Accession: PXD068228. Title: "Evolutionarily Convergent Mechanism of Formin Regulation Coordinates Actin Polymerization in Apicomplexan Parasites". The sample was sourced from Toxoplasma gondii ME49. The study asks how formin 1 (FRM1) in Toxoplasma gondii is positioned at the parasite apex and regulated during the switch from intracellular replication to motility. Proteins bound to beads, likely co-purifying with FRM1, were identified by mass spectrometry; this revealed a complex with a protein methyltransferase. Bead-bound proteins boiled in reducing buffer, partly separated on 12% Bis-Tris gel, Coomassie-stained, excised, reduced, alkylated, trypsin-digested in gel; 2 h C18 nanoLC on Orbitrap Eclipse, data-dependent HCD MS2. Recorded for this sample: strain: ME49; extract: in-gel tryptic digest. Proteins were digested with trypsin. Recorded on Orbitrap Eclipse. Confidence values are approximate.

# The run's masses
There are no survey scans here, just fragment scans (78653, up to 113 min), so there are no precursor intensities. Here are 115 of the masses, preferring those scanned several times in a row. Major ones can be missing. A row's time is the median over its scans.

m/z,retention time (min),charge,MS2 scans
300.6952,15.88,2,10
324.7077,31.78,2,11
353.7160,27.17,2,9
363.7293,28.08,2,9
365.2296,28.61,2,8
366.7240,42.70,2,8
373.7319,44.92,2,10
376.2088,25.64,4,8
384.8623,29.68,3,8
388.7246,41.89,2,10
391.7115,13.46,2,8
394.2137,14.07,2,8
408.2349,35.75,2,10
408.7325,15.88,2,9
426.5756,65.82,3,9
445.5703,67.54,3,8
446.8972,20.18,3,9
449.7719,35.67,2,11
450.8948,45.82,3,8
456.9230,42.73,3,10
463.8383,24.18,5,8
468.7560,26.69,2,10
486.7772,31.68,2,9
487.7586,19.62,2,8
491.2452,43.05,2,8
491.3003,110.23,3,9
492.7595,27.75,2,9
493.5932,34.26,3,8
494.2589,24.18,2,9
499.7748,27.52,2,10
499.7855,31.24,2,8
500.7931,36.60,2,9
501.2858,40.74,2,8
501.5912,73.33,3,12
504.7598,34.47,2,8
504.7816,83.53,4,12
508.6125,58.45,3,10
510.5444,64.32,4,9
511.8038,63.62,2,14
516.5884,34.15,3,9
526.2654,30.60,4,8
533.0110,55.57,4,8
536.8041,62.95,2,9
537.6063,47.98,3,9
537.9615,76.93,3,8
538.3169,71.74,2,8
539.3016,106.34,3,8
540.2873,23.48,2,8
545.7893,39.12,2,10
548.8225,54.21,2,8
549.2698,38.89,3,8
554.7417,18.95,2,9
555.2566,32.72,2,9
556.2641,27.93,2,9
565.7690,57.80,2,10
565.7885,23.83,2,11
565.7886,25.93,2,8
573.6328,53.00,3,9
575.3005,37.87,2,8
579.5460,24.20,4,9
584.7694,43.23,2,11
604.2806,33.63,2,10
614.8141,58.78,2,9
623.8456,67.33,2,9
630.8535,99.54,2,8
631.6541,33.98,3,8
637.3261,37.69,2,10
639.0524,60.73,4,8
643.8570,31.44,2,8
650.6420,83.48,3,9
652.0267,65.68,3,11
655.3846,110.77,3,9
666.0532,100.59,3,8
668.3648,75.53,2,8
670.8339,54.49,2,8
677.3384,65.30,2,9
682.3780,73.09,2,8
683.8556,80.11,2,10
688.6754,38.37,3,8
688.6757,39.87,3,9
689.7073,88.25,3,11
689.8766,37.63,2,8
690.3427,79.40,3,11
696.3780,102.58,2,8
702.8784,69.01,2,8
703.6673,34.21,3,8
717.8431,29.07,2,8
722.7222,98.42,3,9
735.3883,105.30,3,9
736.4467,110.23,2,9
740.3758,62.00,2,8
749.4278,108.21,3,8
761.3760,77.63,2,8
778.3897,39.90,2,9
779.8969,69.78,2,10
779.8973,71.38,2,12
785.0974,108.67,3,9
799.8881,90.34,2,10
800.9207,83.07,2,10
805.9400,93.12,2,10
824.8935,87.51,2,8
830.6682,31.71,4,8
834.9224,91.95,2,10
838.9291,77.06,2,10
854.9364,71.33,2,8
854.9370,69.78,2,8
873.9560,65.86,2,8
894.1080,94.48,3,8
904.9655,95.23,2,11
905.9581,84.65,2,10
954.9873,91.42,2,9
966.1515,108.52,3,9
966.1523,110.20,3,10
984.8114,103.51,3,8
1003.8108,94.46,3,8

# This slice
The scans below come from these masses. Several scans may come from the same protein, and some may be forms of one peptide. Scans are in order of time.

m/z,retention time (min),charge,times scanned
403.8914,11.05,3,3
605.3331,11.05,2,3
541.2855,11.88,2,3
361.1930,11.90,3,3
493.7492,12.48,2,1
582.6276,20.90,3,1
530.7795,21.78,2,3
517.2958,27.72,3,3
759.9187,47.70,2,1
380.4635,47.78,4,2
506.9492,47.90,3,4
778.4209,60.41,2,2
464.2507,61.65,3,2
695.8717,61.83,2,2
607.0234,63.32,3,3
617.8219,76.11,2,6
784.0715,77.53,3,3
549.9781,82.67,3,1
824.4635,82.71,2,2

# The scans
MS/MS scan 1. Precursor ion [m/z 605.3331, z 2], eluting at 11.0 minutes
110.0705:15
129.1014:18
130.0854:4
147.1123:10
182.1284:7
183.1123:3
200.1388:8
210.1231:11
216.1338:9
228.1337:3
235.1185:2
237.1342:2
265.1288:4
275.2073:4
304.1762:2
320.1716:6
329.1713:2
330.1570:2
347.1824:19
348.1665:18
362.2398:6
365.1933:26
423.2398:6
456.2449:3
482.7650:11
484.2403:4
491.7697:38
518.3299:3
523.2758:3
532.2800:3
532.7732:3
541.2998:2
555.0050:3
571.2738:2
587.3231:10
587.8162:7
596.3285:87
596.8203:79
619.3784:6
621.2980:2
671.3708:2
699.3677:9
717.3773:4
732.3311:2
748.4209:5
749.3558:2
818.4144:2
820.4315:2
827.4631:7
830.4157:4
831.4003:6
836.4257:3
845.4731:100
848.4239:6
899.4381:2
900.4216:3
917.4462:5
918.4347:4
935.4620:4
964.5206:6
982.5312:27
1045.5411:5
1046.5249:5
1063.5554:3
Peak identities: 147.1123 = y1, 275.2073 = y2, 362.2398 = y3, 518.3299 = y5, 619.3784 = y6, 748.4209 = y7, 845.4731 = y8, 423.2398 = y8++, 982.5312 = y9, 491.7697 = y9++, 541.2998 = y10++, 228.1337 = b2, 365.1933 = b3, 749.3558 = b7, 848.4239 = b8, 935.4620 = b9, 1063.5554 = b10, 532.2800 = b10++, 129.1014 = y1-H2O, 130.0854 = y1-NH3, 827.4631 = y8-H2O, 964.5206 = y9-H2O, 482.7650 = y9-H2O++, 210.1231 = b2-H2O, 347.1824 = b3-H2O, 348.1665 = b3-NH3, 732.3311 = b7-NH3, 830.4157 = b8-H2O, 831.4003 = b8-NH3, 917.4462 = b9-H2O, 918.4347 = b9-NH3, 1045.5411 = b10-H2O, 1046.5249 = b10-NH3, 523.2758 = b10-H2O++, 200.1388 = a2, 820.4315 = a8, 596.3285 = prec-H2O++, 596.8203 = prec-NH3++, 216.1338 = int. SK, 235.1185 = int. HP, 237.1342 = int. VH, 484.2403 = int. PETGV, 571.2738 = int. PETGVS, 110.0705 = immonium H
Hits:
1. QVHPETGVSKK (confidence 0.99)
Source protein: Histone H2B (TGME49_209910, A0A125YMF5)

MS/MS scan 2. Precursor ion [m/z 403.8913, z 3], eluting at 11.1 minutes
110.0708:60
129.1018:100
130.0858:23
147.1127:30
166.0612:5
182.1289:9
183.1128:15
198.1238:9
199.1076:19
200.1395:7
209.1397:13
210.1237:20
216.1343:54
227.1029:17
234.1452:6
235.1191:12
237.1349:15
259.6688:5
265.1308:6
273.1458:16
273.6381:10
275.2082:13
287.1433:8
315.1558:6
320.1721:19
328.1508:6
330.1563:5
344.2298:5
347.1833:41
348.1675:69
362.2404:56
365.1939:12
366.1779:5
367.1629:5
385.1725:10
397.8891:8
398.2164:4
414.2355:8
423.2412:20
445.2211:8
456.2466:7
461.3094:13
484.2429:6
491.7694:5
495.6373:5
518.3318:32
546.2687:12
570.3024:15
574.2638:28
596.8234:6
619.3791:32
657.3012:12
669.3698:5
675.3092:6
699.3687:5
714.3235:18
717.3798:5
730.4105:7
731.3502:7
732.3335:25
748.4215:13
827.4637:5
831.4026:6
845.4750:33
Same neutral mass as scan 1, in a different charge state and at about the same time. The peaks in common include scan 1's y2, y3, y5, y6, y7, y8, y8++ and y9++.
Peak identities: 147.1127 = y1, 275.2082 = y2, 362.2404 = y3, 461.3094 = y4, 518.3318 = y5, 259.6688 = y5++, 619.3791 = y6, 748.4215 = y7, 845.4750 = y8, 423.2412 = y8++, 491.7694 = y9++, 365.1939 = b3, 129.1018 = y1-H2O, 130.0858 = y1-NH3, 344.2298 = y3-H2O, 730.4105 = y7-H2O, 827.4637 = y8-H2O, 414.2355 = y8-H2O++, 210.1237 = b2-H2O, 347.1833 = b3-H2O, 348.1675 = b3-NH3, 445.2211 = b4-NH3, 574.2638 = b5-NH3, 287.1433 = b5-H2O++, 675.3092 = b6-NH3, 731.3502 = b7-H2O, 732.3335 = b7-NH3, 366.1779 = b7-H2O++, 831.4026 = b8-NH3, 200.1395 = a2, 397.8891 = prec-H2O+++, 398.2164 = prec-NH3+++, 198.1238 = int. SK-H2O, 199.1076 = int. PE-CO, 209.1397 = int. VH-CO, 216.1343 = int. SK, 227.1029 = int. PE, 235.1191 = int. HP, 237.1349 = int. VH, 328.1508 = int. PET, 385.1725 = int. PETG, 484.2429 = int. PETGV, 110.0708 = immonium H
Hits:
1. QVHPETGVSKK (confidence 0.99)
Source protein: Histone H2B (TGME49_209910, A0A125YMF5)

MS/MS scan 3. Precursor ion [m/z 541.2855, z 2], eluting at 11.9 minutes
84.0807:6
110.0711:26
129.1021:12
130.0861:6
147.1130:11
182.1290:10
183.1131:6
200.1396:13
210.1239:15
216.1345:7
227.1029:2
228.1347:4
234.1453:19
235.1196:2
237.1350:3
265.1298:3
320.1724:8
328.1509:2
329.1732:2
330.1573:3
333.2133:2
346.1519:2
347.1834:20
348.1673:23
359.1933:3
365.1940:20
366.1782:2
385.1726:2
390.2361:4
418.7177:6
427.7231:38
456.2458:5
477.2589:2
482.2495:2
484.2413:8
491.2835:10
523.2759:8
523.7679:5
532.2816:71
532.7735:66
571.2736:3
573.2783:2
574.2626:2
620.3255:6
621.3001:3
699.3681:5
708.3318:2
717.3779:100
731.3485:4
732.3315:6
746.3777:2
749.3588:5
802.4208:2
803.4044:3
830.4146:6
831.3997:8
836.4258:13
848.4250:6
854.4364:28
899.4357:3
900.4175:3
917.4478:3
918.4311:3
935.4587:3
Compared with scan 1, this peptide measures about 128.10 Da lighter. Shared peaks include scan 1's b2, b3, b7, b8, b9 and y1. Shifted by that mass: scan 1's y3 to 234.1453 (y2 here), y5 to 390.2361 (y4 here), y6 to 491.2835 (y5 here), y7 to 620.3255 (y6 here), y8 to 717.3779 (y7 here).
Peak identities: 147.1130 = y1, 234.1453 = y2, 333.2133 = y3, 390.2361 = y4, 491.2835 = y5, 620.3255 = y6, 717.3779 = y7, 359.1933 = y7++, 854.4364 = y8, 427.7231 = y8++, 477.2589 = y9++, 228.1347 = b2, 365.1940 = b3, 749.3588 = b7, 848.4250 = b8, 935.4587 = b9, 129.1021 = y1-H2O, 130.0861 = y1-NH3, 216.1345 = y2-H2O, 699.3681 = y7-H2O, 836.4258 = y8-H2O, 418.7177 = y8-H2O++, 210.1239 = b2-H2O, 347.1834 = b3-H2O, 348.1673 = b3-NH3, 573.2783 = b5-H2O, 574.2626 = b5-NH3, 731.3485 = b7-H2O, 732.3315 = b7-NH3, 366.1782 = b7-H2O++, 830.4146 = b8-H2O, 831.3997 = b8-NH3, 917.4478 = b9-H2O, 918.4311 = b9-NH3, 200.1396 = a2, 532.2816 = prec-H2O++, 532.7735 = prec-NH3++, 227.1029 = int. PE, 235.1196 = int. HP, 237.1350 = int. VH, 328.1509 = int. PET, 385.1726 = int. PETG, 484.2413 = int. PETGV, 571.2736 = int. PETGVS, 84.0807 = immonium K-NH3, 110.0711 = immonium H
Hits:
1. QVHPETGVSK (confidence 0.99)
Source protein: Histone H2B (TGME49_209910, A0A125YMF5)

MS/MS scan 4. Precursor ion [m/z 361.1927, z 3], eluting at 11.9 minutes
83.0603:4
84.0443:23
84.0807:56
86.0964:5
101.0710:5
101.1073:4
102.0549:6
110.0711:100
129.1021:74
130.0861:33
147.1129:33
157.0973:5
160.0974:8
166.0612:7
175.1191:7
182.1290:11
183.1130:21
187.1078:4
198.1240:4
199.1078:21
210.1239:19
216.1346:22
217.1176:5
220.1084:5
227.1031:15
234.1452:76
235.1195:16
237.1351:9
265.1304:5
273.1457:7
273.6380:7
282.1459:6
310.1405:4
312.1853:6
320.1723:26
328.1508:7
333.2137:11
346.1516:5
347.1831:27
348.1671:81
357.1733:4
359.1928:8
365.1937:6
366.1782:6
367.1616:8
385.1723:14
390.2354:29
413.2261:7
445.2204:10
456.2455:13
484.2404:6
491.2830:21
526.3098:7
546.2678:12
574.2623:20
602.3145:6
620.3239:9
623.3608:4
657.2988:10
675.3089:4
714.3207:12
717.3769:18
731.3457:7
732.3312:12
The same neutral mass as scan 3, at another charge and at about the same time. Recurring here: scan 3's y1, y2, y3, y4, y5, y6, y7 and y7++.
Peak identities: 147.1129 = y1, 234.1452 = y2, 333.2137 = y3, 390.2354 = y4, 491.2830 = y5, 620.3239 = y6, 717.3769 = y7, 359.1928 = y7++, 365.1937 = b3, 129.1021 = y1-H2O, 130.0861 = y1-NH3, 216.1346 = y2-H2O, 217.1176 = y2-NH3, 187.1078 = y4-NH3++, 602.3145 = y6-H2O, 210.1239 = b2-H2O, 347.1831 = b3-H2O, 348.1671 = b3-NH3, 445.2204 = b4-NH3, 574.2623 = b5-NH3, 675.3089 = b6-NH3, 731.3457 = b7-H2O, 732.3312 = b7-NH3, 366.1782 = b7-H2O++, 101.0710 = a1, 157.0973 = int. GV, 199.1078 = int. PE-CO, 227.1031 = int. PE, 235.1195 = int. HP, 237.1351 = int. VH, 310.1405 = int. PET-H2O, 328.1508 = int. PET, 385.1723 = int. PETG, 484.2404 = int. PETGV, 84.0443 = immonium E-H2O, 84.0807 = immonium K-NH3, 101.1073 = immonium K, 102.0549 = immonium E, 110.0711 = immonium H
Hits:
1. QVHPETGVSK (confidence 0.99)
Source protein: Histone H2B (TGME49_209910, A0A125YMF5)

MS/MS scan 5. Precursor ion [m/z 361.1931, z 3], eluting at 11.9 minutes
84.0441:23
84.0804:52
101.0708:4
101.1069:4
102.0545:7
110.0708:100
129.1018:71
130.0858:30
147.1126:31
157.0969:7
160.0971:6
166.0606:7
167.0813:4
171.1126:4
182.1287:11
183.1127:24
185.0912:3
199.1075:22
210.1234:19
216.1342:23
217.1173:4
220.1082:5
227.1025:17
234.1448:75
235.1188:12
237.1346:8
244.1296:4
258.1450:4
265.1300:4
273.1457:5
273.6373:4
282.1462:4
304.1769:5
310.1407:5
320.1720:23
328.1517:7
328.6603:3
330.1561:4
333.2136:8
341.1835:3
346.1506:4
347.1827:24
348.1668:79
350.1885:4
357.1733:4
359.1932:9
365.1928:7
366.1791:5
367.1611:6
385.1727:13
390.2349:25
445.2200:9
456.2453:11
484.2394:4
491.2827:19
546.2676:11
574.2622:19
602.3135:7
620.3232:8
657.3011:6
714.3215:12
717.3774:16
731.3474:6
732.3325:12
Same neutral mass as scan 3, in a different charge state and at about the same time. Shared peaks include that scan's y1, y2, y3, y4, y5, y6, y7 and y7++.
Peak identities: 147.1126 = y1, 234.1448 = y2, 333.2136 = y3, 390.2349 = y4, 491.2827 = y5, 620.3232 = y6, 717.3774 = y7, 359.1932 = y7++, 365.1928 = b3, 129.1018 = y1-H2O, 130.0858 = y1-NH3, 216.1342 = y2-H2O, 217.1173 = y2-NH3, 602.3135 = y6-H2O, 350.1885 = y7-H2O++, 210.1234 = b2-H2O, 347.1827 = b3-H2O, 348.1668 = b3-NH3, 445.2200 = b4-NH3, 574.2622 = b5-NH3, 731.3474 = b7-H2O, 732.3325 = b7-NH3, 366.1791 = b7-H2O++, 101.0708 = a1, 157.0969 = int. GV, 199.1075 = int. PE-CO, 227.1025 = int. PE, 235.1188 = int. HP, 237.1346 = int. VH, 244.1296 = int. GVS, 258.1450 = int. TGV, 310.1407 = int. PET-H2O, 328.1517 = int. PET, 385.1727 = int. PETG, 484.2394 = int. PETGV, 84.0441 = immonium E-H2O, 84.0804 = immonium K-NH3, 101.1069 = immonium K, 102.0545 = immonium E, 110.0708 = immonium H
Hits:
1. QVHPETGVSK (confidence 0.99)
Source protein: Histone H2B (TGME49_209910, A0A125YMF5)

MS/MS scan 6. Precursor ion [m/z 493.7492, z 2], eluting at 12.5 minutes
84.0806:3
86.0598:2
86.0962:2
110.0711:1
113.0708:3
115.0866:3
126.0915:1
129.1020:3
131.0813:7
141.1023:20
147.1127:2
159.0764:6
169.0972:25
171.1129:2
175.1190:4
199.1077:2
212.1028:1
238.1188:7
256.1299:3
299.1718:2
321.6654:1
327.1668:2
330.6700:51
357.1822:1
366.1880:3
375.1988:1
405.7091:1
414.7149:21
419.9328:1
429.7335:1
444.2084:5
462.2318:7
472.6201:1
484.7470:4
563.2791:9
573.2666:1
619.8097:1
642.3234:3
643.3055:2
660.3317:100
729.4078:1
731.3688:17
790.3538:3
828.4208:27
Peak identities: 175.1190 = y1, 375.1988 = y3, 462.2318 = y4, 563.2791 = y5, 660.3317 = y6, 330.6700 = y6++, 731.3688 = y7, 366.1880 = y7++, 828.4208 = y8, 414.7149 = y8++, 159.0764 = b2, 256.1299 = b3, 327.1668 = b4, 642.3234 = y6-H2O, 643.3055 = y6-NH3, 321.6654 = y6-H2O++, 405.7091 = y8-H2O++, 238.1188 = b3-H2O, 131.0813 = a2, 299.1718 = a4, 484.7470 = prec-H2O++, 141.1023 = int. PA-CO, 169.0972 = int. PA, 171.1129 = int. TP-CO, 199.1077 = int. TP
Hits:
1. GTPAPTSAER (confidence 0.99)
Source protein: Uncharacterized protein (TGME49_220510, S8GH04)

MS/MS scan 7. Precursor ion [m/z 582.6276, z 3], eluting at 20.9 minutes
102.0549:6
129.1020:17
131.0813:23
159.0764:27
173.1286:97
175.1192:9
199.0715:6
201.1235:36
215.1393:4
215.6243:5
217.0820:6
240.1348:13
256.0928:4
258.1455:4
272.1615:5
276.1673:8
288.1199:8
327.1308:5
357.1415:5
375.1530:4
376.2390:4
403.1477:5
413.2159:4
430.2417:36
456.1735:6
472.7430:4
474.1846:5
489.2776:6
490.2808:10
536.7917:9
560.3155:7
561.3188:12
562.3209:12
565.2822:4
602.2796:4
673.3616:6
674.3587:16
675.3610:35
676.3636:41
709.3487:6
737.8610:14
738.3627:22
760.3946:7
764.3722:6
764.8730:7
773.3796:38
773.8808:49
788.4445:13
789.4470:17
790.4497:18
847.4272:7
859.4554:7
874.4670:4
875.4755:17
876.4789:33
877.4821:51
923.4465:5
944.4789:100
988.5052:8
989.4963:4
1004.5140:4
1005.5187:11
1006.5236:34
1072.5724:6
Peak identities: 175.1192 = y1, 430.2417 = y4, 215.6243 = y4++, 673.3616 = y7, 760.3946 = y8, 847.4272 = y9, 944.4789 = y10, 472.7430 = y10++, 1072.5724 = y11, 536.7917 = y11++, 709.3487 = y14++, 737.8610 = y15++, 773.3796 = y16++, 201.1235 = b2, 272.1615 = b3, 413.2159 = y4-NH3, 764.3722 = y16-H2O++, 764.8730 = y16-NH3++, 173.1286 = a2, 403.1477 = int. GSEE, 102.0549 = immonium E, 738.3627 = y15++ isotope, 773.8808 = y16++ isotope
Hits:
1. SLAGSEEKPSSGSVPSAR (confidence 0.99)
Source protein: Uncharacterized protein (TGME49_220510, S8GH04)
Likely co-fragmented peptide: SAESLNANVTR/2 at m/z 581.30, with 159.0764 = b2, 276.1673 = y2, 288.1199 = b3, 375.1530 = b4, 489.2776 = y4, 560.3155 = y5, 602.2796 = b6, 674.3587 = y6

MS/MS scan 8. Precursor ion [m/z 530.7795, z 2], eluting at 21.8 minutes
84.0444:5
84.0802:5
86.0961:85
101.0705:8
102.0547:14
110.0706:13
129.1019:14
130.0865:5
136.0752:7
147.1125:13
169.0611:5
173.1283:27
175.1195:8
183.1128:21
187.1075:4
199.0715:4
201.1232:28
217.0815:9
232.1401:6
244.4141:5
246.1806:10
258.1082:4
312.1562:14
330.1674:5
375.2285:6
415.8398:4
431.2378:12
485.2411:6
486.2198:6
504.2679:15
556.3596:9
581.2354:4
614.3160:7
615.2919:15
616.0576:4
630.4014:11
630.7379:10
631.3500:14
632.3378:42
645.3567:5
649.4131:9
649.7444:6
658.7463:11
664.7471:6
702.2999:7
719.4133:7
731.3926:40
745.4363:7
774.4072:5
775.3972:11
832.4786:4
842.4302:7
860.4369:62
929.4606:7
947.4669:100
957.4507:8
Peak identities: 147.1125 = y1, 246.1806 = y2, 504.2679 = y4, 731.3926 = y6, 860.4369 = y7, 947.4669 = y8, 201.1232 = b2, 330.1674 = b3, 129.1019 = y1-H2O, 130.0865 = y1-NH3, 614.3160 = y5-H2O, 615.2919 = y5-NH3, 842.4302 = y7-H2O, 929.4606 = y8-H2O, 183.1128 = b2-H2O, 312.1562 = b3-H2O, 173.1283 = a2, 199.0715 = int. SE-H2O, 217.0815 = int. SE, 258.1082 = int. QE, 486.2198 = int. EVQE, 84.0444 = immonium E-H2O, 84.0802 = immonium K-NH3, 86.0961 = immonium L/I, 101.0705 = immonium Q, 102.0547 = immonium E
Hits:
1. LSEVQEEVK (confidence 0.99)
Source protein: Uncharacterized protein (TGME49_220510, S8GH04)

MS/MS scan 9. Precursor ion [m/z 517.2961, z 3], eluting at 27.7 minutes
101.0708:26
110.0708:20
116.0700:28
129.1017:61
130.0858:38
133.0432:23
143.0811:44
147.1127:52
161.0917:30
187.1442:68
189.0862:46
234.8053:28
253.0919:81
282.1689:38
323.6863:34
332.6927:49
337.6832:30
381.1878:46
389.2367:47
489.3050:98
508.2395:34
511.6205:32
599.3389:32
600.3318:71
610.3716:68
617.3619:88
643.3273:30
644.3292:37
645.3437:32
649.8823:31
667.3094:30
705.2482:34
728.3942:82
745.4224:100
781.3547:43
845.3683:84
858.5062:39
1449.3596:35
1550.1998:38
Peak identities: 147.1127 = y1, 489.3050 = y5, 617.3619 = y6, 745.4224 = y7, 858.5062 = y8, 253.0919 = b2, 381.1878 = b3, 129.1017 = y1-H2O, 130.0858 = y1-NH3, 600.3318 = y6-NH3, 728.3942 = y7-NH3, 337.6832 = b6-H2O++, 511.6205 = prec-NH3+++, 101.0708 = immonium Q, 110.0708 = immonium H
Hits:
1. DHKPITLQQGATLK (confidence 0.99)
Source protein: Pyruvate kinase (PYKI, A0A125YPV4)

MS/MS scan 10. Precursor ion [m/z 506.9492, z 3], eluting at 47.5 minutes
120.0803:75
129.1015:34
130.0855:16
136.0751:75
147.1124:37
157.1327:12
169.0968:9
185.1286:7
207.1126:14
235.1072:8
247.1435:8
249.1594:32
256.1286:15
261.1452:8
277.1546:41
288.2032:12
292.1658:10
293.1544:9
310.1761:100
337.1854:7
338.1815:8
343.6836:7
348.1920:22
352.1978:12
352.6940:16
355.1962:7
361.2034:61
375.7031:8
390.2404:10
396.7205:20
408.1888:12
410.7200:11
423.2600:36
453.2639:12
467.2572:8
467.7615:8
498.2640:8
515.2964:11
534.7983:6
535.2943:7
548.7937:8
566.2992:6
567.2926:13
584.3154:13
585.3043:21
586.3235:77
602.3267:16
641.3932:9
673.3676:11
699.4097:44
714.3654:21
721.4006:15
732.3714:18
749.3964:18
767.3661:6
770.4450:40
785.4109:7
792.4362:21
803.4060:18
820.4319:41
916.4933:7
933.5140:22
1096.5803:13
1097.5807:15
Peak identities: 147.1124 = y1, 310.1761 = y2, 423.2600 = y3, 586.3235 = y4, 699.4097 = y5, 770.4450 = y6, 567.2926 = y9++, 515.2964 = b4, 602.3267 = b5, 749.3964 = b6, 820.4319 = b7, 410.7200 = b7++, 933.5140 = b8, 467.2572 = b8++, 1096.5803 = b9, 548.7937 = b9++, 129.1015 = y1-H2O, 130.0855 = y1-NH3, 292.1658 = y2-H2O, 498.2640 = b4-NH3, 584.3154 = b5-H2O, 585.3043 = b5-NH3, 732.3714 = b6-NH3, 803.4060 = b7-NH3, 916.4933 = b8-NH3, 721.4006 = a6, 792.4362 = a7, 157.1327 = int. AL-CO, 185.1286 = int. AL, 207.1126 = int. SF-CO, 235.1072 = int. SF, 249.1594 = int. LY-CO, 277.1546 = int. LY, 348.1920 = int. ALY, 390.2404 = int. LYI, 120.0803 = immonium F, 136.0751 = immonium Y, 467.7615 = b8++ isotope, 1097.5807 = b9 isotope
Hits:
1. KRTESFALYIYK (confidence 0.99)
Source protein: Histone H2B (TGME49_209910, A0A125YMF5)

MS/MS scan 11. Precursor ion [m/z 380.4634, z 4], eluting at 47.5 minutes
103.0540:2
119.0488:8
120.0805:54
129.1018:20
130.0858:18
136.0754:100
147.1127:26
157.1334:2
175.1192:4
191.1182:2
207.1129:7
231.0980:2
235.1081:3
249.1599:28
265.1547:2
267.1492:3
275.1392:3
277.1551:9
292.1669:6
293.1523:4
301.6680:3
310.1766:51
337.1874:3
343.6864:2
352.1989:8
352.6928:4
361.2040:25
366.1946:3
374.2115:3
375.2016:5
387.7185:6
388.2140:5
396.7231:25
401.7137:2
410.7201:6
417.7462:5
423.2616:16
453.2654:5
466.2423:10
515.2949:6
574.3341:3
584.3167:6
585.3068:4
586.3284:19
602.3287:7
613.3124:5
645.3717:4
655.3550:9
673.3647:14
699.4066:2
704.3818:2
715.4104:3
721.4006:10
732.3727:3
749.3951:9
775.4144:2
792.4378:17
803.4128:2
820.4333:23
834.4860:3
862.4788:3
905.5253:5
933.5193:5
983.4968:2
Same neutral mass as scan 10, at another charge and at about the same time. Recurring here: that scan's b7, b7++, b8, y1, y2, y3, y4 and y5.
Peak identities: 147.1127 = y1, 310.1766 = y2, 423.2616 = y3, 586.3284 = y4, 699.4066 = y5, 515.2949 = b4, 602.3287 = b5, 301.6680 = b5++, 749.3951 = b6, 375.2016 = b6++, 820.4333 = b7, 410.7201 = b7++, 933.5193 = b8, 366.1946 = b9+++, 129.1018 = y1-H2O, 130.0858 = y1-NH3, 292.1669 = y2-H2O, 293.1523 = y2-NH3, 584.3167 = b5-H2O, 585.3068 = b5-NH3, 732.3727 = b6-NH3, 803.4128 = b7-NH3, 401.7137 = b7-H2O++, 574.3341 = a5, 721.4006 = a6, 792.4378 = a7, 905.5253 = a8, 207.1129 = int. SF-CO, 231.0980 = int. TE, 235.1081 = int. SF, 249.1599 = int. LY-CO, 277.1551 = int. LY, 120.0805 = immonium F, 136.0754 = immonium Y
Hits:
1. KRTESFALYIYK (confidence 0.99)
Source protein: Histone H2B (TGME49_209910, A0A125YMF5)

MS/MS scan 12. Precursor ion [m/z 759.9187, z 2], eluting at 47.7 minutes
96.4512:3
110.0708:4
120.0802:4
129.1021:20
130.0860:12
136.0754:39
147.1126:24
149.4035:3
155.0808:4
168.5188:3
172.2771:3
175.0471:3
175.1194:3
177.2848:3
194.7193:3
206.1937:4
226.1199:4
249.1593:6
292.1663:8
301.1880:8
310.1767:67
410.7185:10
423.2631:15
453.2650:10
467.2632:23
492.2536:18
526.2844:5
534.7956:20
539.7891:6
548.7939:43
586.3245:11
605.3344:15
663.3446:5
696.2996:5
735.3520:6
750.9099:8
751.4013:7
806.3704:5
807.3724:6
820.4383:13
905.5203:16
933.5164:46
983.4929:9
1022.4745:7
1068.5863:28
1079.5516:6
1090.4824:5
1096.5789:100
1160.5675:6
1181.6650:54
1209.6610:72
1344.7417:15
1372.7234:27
The same neutral mass as scan 11, in a different charge state and at about the same time. Recurring here: that scan's b7, b7++, b8, y1, y2, y3 and y4.
Peak identities: 147.1126 = y1, 310.1767 = y2, 423.2631 = y3, 586.3245 = y4, 820.4383 = b7, 410.7185 = b7++, 933.5164 = b8, 467.2632 = b8++, 1096.5789 = b9, 548.7939 = b9++, 1209.6610 = b10, 605.3344 = b10++, 1372.7234 = b11, 129.1021 = y1-H2O, 130.0860 = y1-NH3, 292.1663 = y2-H2O, 1079.5516 = b9-NH3, 539.7891 = b9-H2O++, 905.5203 = a8, 1068.5863 = a9, 1181.6650 = a10, 1344.7417 = a11, 750.9099 = prec-H2O++, 751.4013 = prec-NH3++, 120.0802 = immonium F, 136.0754 = immonium Y
Hits:
1. KRTESFALYIYK (confidence 0.90)
Source protein: Histone H2B (TGME49_209910, A0A125YMF5)

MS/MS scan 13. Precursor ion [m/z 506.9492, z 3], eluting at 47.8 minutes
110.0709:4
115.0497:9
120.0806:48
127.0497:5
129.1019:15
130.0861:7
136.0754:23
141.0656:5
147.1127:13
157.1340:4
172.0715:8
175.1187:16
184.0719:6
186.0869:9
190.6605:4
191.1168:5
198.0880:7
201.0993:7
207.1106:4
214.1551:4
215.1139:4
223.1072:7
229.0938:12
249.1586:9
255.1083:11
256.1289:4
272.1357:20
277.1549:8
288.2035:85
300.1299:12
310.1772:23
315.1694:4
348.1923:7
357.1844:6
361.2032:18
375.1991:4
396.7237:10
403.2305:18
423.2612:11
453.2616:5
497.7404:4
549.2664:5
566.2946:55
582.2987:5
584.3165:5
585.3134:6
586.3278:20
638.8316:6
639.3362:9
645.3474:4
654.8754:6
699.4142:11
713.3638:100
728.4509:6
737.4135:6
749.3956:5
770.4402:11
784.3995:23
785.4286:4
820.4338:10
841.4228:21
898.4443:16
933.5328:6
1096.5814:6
The same precursor as scan 10 and at about the same time. Shared peaks include that scan's b8, b9, y1, y2, y3, y4, y5 and y6.
Peak identities: 147.1127 = y1, 310.1772 = y2, 423.2612 = y3, 586.3278 = y4, 699.4142 = y5, 770.4402 = y6, 749.3956 = b6, 375.1991 = b6++, 820.4338 = b7, 933.5328 = b8, 1096.5814 = b9, 129.1019 = y1-H2O, 130.0861 = y1-NH3, 584.3165 = b5-H2O, 348.1923 = int. ALY, 120.0806 = immonium F, 136.0754 = immonium Y
Hits:
1. KRTESFALYIYK (confidence 0.99)
Source protein: Histone H2B (TGME49_209910, A0A125YMF5)
Likely co-fragmented peptide: GGGGAFYDLR/2 at m/z 506.75, with 115.0497 = b2, 172.0715 = b3, 175.1187 = y1, 229.0938 = b4, 288.2035 = y2, 300.1299 = b5, 403.2305 = y3, 566.2946 = y4, 713.3638 = y5, 784.3995 = y6, 841.4228 = y7, 898.4443 = y8

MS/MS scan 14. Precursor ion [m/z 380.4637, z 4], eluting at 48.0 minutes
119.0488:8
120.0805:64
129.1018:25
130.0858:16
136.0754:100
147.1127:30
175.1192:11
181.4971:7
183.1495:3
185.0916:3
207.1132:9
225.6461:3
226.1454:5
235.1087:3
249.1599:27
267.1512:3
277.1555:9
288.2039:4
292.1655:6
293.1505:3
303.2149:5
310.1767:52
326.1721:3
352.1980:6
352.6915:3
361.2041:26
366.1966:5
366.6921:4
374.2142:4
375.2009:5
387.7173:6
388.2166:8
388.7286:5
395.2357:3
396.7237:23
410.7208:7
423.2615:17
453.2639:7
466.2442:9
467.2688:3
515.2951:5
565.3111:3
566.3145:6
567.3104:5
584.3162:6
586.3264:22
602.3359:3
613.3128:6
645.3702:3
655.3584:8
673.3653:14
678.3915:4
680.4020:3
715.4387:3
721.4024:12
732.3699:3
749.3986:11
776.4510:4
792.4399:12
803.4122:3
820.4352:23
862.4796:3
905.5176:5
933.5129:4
The same neutral mass as scan 10, at another charge. The peaks in common include scan 10's b7, b7++, b8, b8++, y1, y2, y3 and y4.
Peak identities: 147.1127 = y1, 310.1767 = y2, 423.2615 = y3, 586.3264 = y4, 515.2951 = b4, 602.3359 = b5, 749.3986 = b6, 375.2009 = b6++, 820.4352 = b7, 410.7208 = b7++, 933.5129 = b8, 467.2688 = b8++, 366.1966 = b9+++, 129.1018 = y1-H2O, 130.0858 = y1-NH3, 292.1655 = y2-H2O, 293.1505 = y2-NH3, 584.3162 = b5-H2O, 732.3699 = b6-NH3, 366.6921 = b6-NH3++, 803.4122 = b7-NH3, 721.4024 = a6, 792.4399 = a7, 905.5176 = a8, 207.1132 = int. SF-CO, 235.1087 = int. SF, 249.1599 = int. LY-CO, 277.1555 = int. LY, 120.0805 = immonium F, 136.0754 = immonium Y
Hits:
1. KRTESFALYIYK (confidence 0.99)
Source protein: Histone H2B (TGME49_209910, A0A125YMF5)

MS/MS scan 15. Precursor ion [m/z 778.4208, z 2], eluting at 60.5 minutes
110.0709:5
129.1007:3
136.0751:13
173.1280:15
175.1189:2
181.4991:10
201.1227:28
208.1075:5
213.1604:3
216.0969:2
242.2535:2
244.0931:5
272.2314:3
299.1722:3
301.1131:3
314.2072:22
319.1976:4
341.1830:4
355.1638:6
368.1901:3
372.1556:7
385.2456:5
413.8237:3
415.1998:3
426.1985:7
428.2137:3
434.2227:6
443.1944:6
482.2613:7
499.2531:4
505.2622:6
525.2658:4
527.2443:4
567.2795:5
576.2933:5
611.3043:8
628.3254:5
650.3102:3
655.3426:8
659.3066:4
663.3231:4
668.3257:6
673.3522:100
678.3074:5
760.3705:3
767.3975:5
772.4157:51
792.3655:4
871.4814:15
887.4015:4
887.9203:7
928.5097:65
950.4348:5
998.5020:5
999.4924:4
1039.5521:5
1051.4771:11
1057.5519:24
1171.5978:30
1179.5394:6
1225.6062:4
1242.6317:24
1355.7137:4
Peak identities: 319.1976 = y3, 434.2227 = y4, 505.2622 = y5, 576.2933 = y6, 673.3522 = y7, 772.4157 = y8, 871.4814 = y9, 928.5097 = y10, 1057.5519 = y11, 1171.5978 = y12, 1242.6317 = y13, 1355.7137 = y14, 201.1227 = b2, 314.2072 = b3, 385.2456 = b4, 628.3254 = b6, 129.1007 = y1-H2O, 655.3426 = y7-H2O, 1039.5521 = y11-H2O, 1225.6062 = y13-NH3, 482.2613 = b5-NH3, 611.3043 = b6-NH3, 668.3257 = b7-NH3, 767.3975 = b8-NH3, 173.1280 = a2, 216.0969 = int. NE-CO, 244.0931 = int. NE, 299.1722 = int. LAN, 301.1131 = int. NEG, 355.1638 = int. PAAD, 426.1985 = int. PAADA, 428.2137 = int. LANE, 527.2443 = int. PAADAT
Hits:
1. SLLANEGVVPAADATK (confidence 0.99)
Source protein: Uncharacterized protein (TGME49_220510, S8GH04)

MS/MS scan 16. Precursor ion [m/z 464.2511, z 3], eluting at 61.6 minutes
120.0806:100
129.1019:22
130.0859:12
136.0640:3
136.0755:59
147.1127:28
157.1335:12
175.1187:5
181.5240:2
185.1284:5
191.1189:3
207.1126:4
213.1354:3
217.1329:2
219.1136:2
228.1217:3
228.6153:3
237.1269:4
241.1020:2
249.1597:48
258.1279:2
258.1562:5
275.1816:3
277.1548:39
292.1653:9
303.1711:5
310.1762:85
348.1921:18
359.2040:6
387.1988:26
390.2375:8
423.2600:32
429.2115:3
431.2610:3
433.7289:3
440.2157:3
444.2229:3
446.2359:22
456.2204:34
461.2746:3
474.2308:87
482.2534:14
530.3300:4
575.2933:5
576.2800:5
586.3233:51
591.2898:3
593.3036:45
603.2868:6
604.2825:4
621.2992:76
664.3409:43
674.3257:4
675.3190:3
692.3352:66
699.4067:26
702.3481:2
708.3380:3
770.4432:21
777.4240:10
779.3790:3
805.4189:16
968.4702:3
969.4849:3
Relative to scan 12, the neutral mass is about 128.09 Da lighter. Recurring here: scan 12's y1, y2, y3 and y4. Shifted by that mass: scan 12's b7 to 692.3352 (b6 here), b8 to 805.4189 (b7 here).
Peak identities: 147.1127 = y1, 310.1762 = y2, 423.2600 = y3, 586.3233 = y4, 699.4067 = y5, 770.4432 = y6, 258.1562 = b2, 387.1988 = b3, 474.2308 = b4, 621.2992 = b5, 692.3352 = b6, 805.4189 = b7, 129.1019 = y1-H2O, 130.0859 = y1-NH3, 292.1653 = y2-H2O, 456.2204 = b4-H2O, 228.6153 = b4-H2O++, 603.2868 = b5-H2O, 674.3257 = b6-H2O, 359.2040 = a3, 446.2359 = a4, 593.3036 = a5, 664.3409 = a6, 777.4240 = a7, 157.1335 = int. AL-CO, 185.1284 = int. AL, 191.1189 = int. FA-CO, 219.1136 = int. FA, 249.1597 = int. LY-CO, 277.1548 = int. LY, 348.1921 = int. ALY, 390.2375 = int. LYI, 440.2157 = int. YIY, 461.2746 = int. ALYI, 120.0806 = immonium F, 136.0755 = immonium Y
Hits:
1. RTESFALYIYK (confidence 0.99)
Source protein: Histone H2B (TGME49_209910, A0A125YMF5)

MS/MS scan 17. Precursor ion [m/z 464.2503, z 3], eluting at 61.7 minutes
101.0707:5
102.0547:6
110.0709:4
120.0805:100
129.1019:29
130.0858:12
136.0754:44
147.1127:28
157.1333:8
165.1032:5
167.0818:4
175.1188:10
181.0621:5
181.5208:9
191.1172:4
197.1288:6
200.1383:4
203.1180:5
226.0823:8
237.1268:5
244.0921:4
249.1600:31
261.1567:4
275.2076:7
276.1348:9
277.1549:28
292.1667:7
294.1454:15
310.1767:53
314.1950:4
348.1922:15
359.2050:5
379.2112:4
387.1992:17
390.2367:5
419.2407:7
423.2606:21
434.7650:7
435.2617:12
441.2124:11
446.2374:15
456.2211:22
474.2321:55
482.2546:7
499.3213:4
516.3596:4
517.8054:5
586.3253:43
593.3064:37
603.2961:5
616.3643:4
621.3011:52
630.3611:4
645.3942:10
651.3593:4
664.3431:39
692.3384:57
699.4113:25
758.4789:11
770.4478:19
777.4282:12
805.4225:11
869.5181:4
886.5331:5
The same precursor as scan 16 and at about the same time. The peaks in common include scan 16's b6, b7, y1, y2, y3, y4, y5 and y6.
Peak identities: 147.1127 = y1, 310.1767 = y2, 423.2606 = y3, 586.3253 = y4, 699.4113 = y5, 770.4478 = y6, 387.1992 = b3, 474.2321 = b4, 621.3011 = b5, 692.3384 = b6, 805.4225 = b7, 129.1019 = y1-H2O, 130.0858 = y1-NH3, 292.1667 = y2-H2O, 456.2211 = b4-H2O, 603.2961 = b5-H2O, 359.2050 = a3, 446.2374 = a4, 593.3064 = a5, 664.3431 = a6, 777.4282 = a7, 249.1600 = int. LY-CO, 277.1549 = int. LY, 348.1922 = int. ALY, 390.2367 = int. LYI, 102.0547 = immonium E, 120.0805 = immonium F, 136.0754 = immonium Y
Hits:
1. RTESFALYIYK (confidence 0.99)
Source protein: Histone H2B (TGME49_209910, A0A125YMF5)

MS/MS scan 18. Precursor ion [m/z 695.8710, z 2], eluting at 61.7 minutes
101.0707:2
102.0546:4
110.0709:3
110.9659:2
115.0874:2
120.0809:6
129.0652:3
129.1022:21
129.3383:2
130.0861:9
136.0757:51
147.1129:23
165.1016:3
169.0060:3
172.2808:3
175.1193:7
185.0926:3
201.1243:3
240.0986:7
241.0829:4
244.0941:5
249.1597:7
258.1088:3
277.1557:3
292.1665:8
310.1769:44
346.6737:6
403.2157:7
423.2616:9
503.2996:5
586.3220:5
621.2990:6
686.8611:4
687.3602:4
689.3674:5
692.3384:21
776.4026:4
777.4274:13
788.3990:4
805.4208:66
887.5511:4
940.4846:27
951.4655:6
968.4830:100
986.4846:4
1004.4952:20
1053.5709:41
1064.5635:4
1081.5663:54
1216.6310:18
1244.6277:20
The same neutral mass as scan 17, at another charge and at about the same time. Recurring here: that scan's b5, b6, b7, y1, y2, y3 and y4.
Peak identities: 147.1129 = y1, 310.1769 = y2, 423.2616 = y3, 586.3220 = y4, 621.2990 = b5, 692.3384 = b6, 346.6737 = b6++, 805.4208 = b7, 403.2157 = b7++, 968.4830 = b8, 1081.5663 = b9, 1244.6277 = b10, 129.1022 = y1-H2O, 130.0861 = y1-NH3, 292.1665 = y2-H2O, 1216.6310 = y10-H2O, 788.3990 = b7-NH3, 951.4655 = b8-NH3, 777.4274 = a7, 940.4846 = a8, 1053.5709 = a9, 686.8611 = prec-H2O++, 687.3602 = prec-NH3++, 249.1597 = int. LY-CO, 277.1557 = int. LY, 102.0546 = immonium E, 120.0809 = immonium F, 136.0757 = immonium Y
Hits:
1. RTESFALYIYK (confidence 0.99)
Source protein: Histone H2B (TGME49_209910, A0A125YMF5)

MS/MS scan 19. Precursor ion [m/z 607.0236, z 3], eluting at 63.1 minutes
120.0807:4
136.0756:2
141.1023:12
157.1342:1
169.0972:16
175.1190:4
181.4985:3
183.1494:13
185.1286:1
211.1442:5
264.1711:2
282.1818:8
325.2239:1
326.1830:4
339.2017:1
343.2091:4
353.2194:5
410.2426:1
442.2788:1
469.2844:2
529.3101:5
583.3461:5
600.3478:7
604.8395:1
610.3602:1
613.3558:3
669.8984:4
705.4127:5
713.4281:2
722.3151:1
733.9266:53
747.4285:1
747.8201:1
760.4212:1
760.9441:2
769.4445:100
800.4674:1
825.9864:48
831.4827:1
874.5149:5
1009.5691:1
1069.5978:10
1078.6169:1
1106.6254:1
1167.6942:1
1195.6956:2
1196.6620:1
Peak identities: 175.1190 = y1, 343.2091 = y3, 442.2788 = y4, 529.3101 = y5, 600.3478 = y6, 713.4281 = y7, 800.4674 = y8, 1069.5978 = y11, 613.3558 = y12++, 669.8984 = y13++, 705.4127 = y14++, 733.9266 = y15++, 769.4445 = y16++, 825.9864 = y17++, 874.5149 = y18++, 583.3461 = y18+++, 169.0972 = b2, 282.1818 = b3, 353.2194 = b4, 410.2426 = b5, 1106.6254 = b12, 610.3602 = b13++, 326.1830 = y3-NH3, 604.8395 = y12-NH3++, 264.1711 = b3-H2O, 141.1023 = a2, 325.2239 = a4, 157.1342 = int. IA-CO, 183.1494 = int. PI-CO, 185.1286 = int. IA, 211.1442 = int. PI, 339.2017 = int. PIAG
Hits:
1. APIAGALRPATSLASVPAR (confidence 0.99)
Source protein: Uncharacterized protein (TGME49_220510, S8GH04)

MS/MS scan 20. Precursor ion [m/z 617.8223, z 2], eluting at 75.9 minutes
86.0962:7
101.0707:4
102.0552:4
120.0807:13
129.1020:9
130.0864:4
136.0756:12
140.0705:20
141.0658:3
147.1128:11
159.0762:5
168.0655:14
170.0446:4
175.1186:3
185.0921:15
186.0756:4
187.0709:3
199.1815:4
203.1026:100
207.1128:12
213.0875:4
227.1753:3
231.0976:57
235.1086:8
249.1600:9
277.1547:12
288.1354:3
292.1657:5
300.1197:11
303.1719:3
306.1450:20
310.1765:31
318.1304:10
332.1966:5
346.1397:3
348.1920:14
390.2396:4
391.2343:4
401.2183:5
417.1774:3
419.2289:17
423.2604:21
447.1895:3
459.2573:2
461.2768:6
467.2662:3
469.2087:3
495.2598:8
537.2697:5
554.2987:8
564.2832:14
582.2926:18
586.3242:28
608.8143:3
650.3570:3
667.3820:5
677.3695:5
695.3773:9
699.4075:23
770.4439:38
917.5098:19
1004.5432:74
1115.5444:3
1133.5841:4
Relative to scan 18, the neutral mass is about 156.10 Da lighter. Recurring here: that scan's y1, y2, y3 and y4.
Peak identities: 147.1128 = y1, 310.1765 = y2, 423.2604 = y3, 586.3242 = y4, 699.4075 = y5, 770.4439 = y6, 917.5098 = y7, 459.2573 = y7++, 1004.5432 = y8, 1133.5841 = y9, 231.0976 = b2, 318.1304 = b3, 129.1020 = y1-H2O, 130.0864 = y1-NH3, 292.1657 = y2-H2O, 213.0875 = b2-H2O, 300.1197 = b3-H2O, 447.1895 = b4-H2O, 203.1026 = a2, 608.8143 = prec-H2O++, 207.1128 = int. SF-CO, 235.1086 = int. SF, 249.1600 = int. LY-CO, 277.1547 = int. LY, 288.1354 = int. SFA-H2O, 306.1450 = int. SFA, 332.1966 = int. FAL, 348.1920 = int. ALY, 390.2396 = int. LYI, 419.2289 = int. SFAL, 461.2768 = int. ALYI, 495.2598 = int. FALY, 86.0962 = immonium L/I, 102.0552 = immonium E, 120.0807 = immonium F, 136.0756 = immonium Y
Hits:
1. TESFALYIYK (confidence 0.99)
Source protein: Histone H2B (TGME49_209910, A0A125YMF5)

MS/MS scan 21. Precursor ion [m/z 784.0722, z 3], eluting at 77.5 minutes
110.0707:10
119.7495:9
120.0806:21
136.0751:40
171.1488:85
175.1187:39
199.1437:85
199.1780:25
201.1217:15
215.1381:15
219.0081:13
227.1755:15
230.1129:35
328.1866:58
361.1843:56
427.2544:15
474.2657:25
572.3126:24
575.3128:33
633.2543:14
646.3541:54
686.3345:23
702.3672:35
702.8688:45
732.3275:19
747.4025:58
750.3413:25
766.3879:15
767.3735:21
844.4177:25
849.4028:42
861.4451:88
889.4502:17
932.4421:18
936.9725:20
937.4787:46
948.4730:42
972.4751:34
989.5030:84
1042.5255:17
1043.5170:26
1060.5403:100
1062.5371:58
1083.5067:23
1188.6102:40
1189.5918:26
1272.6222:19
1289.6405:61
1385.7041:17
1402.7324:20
Peak identities: 175.1187 = y1, 361.1843 = y3, 474.2657 = y4, 575.3128 = y5, 646.3541 = y6, 747.4025 = y7, 861.4451 = y8, 989.5030 = y9, 1060.5403 = y10, 1188.6102 = y11, 1289.6405 = y12, 1402.7324 = y13, 199.1437 = b2, 328.1866 = b3, 427.2544 = b4, 686.3345 = b7, 849.4028 = b8, 948.4730 = b9, 844.4177 = y8-NH3, 972.4751 = y9-NH3, 1042.5255 = y10-H2O, 1043.5170 = y10-NH3, 1385.7041 = y13-NH3, 171.1488 = a2, 215.1381 = int. IT, 230.1129 = int. TQ, 136.0751 = immonium Y
Hits:
1. VVEVGSDYVITQAQNTATIGER (confidence 0.99)
Source protein: Pyruvate kinase (PYKI, A0A125YPV4)

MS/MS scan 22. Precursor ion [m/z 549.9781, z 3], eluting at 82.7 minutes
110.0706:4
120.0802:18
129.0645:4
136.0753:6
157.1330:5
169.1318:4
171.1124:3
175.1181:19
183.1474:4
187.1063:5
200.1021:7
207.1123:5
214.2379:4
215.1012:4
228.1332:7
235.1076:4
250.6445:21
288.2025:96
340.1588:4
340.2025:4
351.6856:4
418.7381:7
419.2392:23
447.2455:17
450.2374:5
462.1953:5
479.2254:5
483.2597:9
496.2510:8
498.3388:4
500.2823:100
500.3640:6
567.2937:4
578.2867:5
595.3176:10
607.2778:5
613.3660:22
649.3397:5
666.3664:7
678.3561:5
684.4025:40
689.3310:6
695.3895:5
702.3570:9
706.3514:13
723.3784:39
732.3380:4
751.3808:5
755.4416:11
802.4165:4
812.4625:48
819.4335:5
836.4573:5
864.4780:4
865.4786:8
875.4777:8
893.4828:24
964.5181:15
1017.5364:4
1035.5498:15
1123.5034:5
Peak identities: 175.1181 = y1, 288.2025 = y2, 500.2823 = y4, 250.6445 = y4++, 613.3660 = y5, 684.4025 = y6, 755.4416 = y7, 812.4625 = y8, 496.2510 = b5, 595.3176 = b6, 723.3784 = b8, 836.4573 = b9, 893.4828 = b10, 964.5181 = b11, 1035.5498 = b12, 483.2597 = y4-NH3, 479.2254 = b5-NH3, 578.2867 = b6-NH3, 706.3514 = b8-NH3, 819.4335 = b9-NH3, 875.4777 = b10-H2O, 1017.5364 = b12-H2O, 129.0645 = int. AG, 171.1124 = int. VA, 200.1021 = int. GAA, 228.1332 = int. QV, 340.1588 = int. PNQ
Hits:
1. VGPNQVAGLGAAIPDLR (confidence 0.99)
Source protein: Uncharacterized protein (TGME49_220510, S8GH04)

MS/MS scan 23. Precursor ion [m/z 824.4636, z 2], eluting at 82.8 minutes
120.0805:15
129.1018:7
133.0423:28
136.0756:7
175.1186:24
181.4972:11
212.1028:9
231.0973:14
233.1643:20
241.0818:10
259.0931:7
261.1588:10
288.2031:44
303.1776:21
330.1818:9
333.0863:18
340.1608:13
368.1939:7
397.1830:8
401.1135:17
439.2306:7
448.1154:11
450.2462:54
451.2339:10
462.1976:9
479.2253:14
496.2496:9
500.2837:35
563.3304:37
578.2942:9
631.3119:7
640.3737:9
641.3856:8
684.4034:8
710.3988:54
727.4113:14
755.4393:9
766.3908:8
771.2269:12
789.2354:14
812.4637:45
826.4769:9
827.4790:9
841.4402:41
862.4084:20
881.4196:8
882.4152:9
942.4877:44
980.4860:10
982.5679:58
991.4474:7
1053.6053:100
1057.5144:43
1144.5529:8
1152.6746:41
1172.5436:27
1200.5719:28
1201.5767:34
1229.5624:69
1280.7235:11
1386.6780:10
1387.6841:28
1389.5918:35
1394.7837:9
Same neutral mass as scan 22, in a different charge state and at about the same time. Shared peaks include that scan's b5, y1, y2, y4, y6, y7 and y8.
Peak identities: 175.1186 = y1, 288.2031 = y2, 500.2837 = y4, 684.4034 = y6, 755.4393 = y7, 812.4637 = y8, 982.5679 = y10, 1053.6053 = y11, 1152.6746 = y12, 1280.7235 = y13, 1394.7837 = y14, 368.1939 = b4, 496.2496 = b5, 479.2253 = b5-NH3, 578.2942 = b6-NH3, 129.1018 = a2, 340.1608 = int. PNQ, 397.1830 = int. GPNQ, 439.2306 = int. PNQV
Hits:
1. VGPNQVAGLGAAIPDLR (confidence 0.99)
Source protein: Uncharacterized protein (TGME49_220510, S8GH04)
Likely co-fragmented peptide: EEC[Carbamidomethyl]GDDTMFIFGAR/2 at m/z 824.34, with 259.0931 = b2, 303.1776 = y3, 450.2462 = y4, 563.3304 = y5, 710.3988 = y6, 841.4402 = y7, 942.4877 = y8, 1057.5144 = y9, 1172.5436 = y10, 1229.5624 = y11, 1389.5918 = y12

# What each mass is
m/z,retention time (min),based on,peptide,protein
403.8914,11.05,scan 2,QVHPETGVSKK,Histone H2B (A0A125YMF5)
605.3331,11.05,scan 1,QVHPETGVSKK,Histone H2B (A0A125YMF5)
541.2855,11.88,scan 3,QVHPETGVSK,Histone H2B (A0A125YMF5)
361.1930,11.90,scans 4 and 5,QVHPETGVSK,Histone H2B (A0A125YMF5)
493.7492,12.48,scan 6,GTPAPTSAER,Uncharacterized protein (S8GH04)
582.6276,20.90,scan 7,SLAGSEEKPSSGSVPSAR,Uncharacterized protein (S8GH04)
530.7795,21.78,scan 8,LSEVQEEVK,Uncharacterized protein (S8GH04)
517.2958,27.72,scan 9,DHKPITLQQGATLK,PYKI
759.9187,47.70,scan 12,KRTESFALYIYK,Histone H2B (A0A125YMF5)
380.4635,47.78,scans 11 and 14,KRTESFALYIYK,Histone H2B (A0A125YMF5)
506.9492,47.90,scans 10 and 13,KRTESFALYIYK,Histone H2B (A0A125YMF5)
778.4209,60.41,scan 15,SLLANEGVVPAADATK,Uncharacterized protein (S8GH04)
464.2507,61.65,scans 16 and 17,RTESFALYIYK,Histone H2B (A0A125YMF5)
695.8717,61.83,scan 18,RTESFALYIYK,Histone H2B (A0A125YMF5)
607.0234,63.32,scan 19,APIAGALRPATSLASVPAR,Uncharacterized protein (S8GH04)
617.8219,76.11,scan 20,TESFALYIYK,Histone H2B (A0A125YMF5)
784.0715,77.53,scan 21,VVEVGSDYVITQAQNTATIGER,PYKI
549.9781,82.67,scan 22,VGPNQVAGLGAAIPDLR,Uncharacterized protein (S8GH04)
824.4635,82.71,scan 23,VGPNQVAGLGAAIPDLR,Uncharacterized protein (S8GH04)

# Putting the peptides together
- Scans 1, 2, 3, 4, 5, 10, 11, 12, 13, 14, 16, 17, 18 and 20: 5 peptides of Histone H2B (TGME49_209910, A0A125YMF5). These scans cover residues 29-40 and 44-54 of its 123 residues.
- Scans 6, 7, 8, 15, 19, 22 and 23: 6 peptides of Uncharacterized protein (TGME49_220510, S8GH04). These scans cover residues 22-39, 109-118, 199-215, 276-294 and 352-376 of its 627 residues.
- Scans 9 and 21: 2 peptides of Pyruvate kinase (PYKI, A0A125YPV4). These scans cover residues 134-147 and 189-210 of its 531 residues.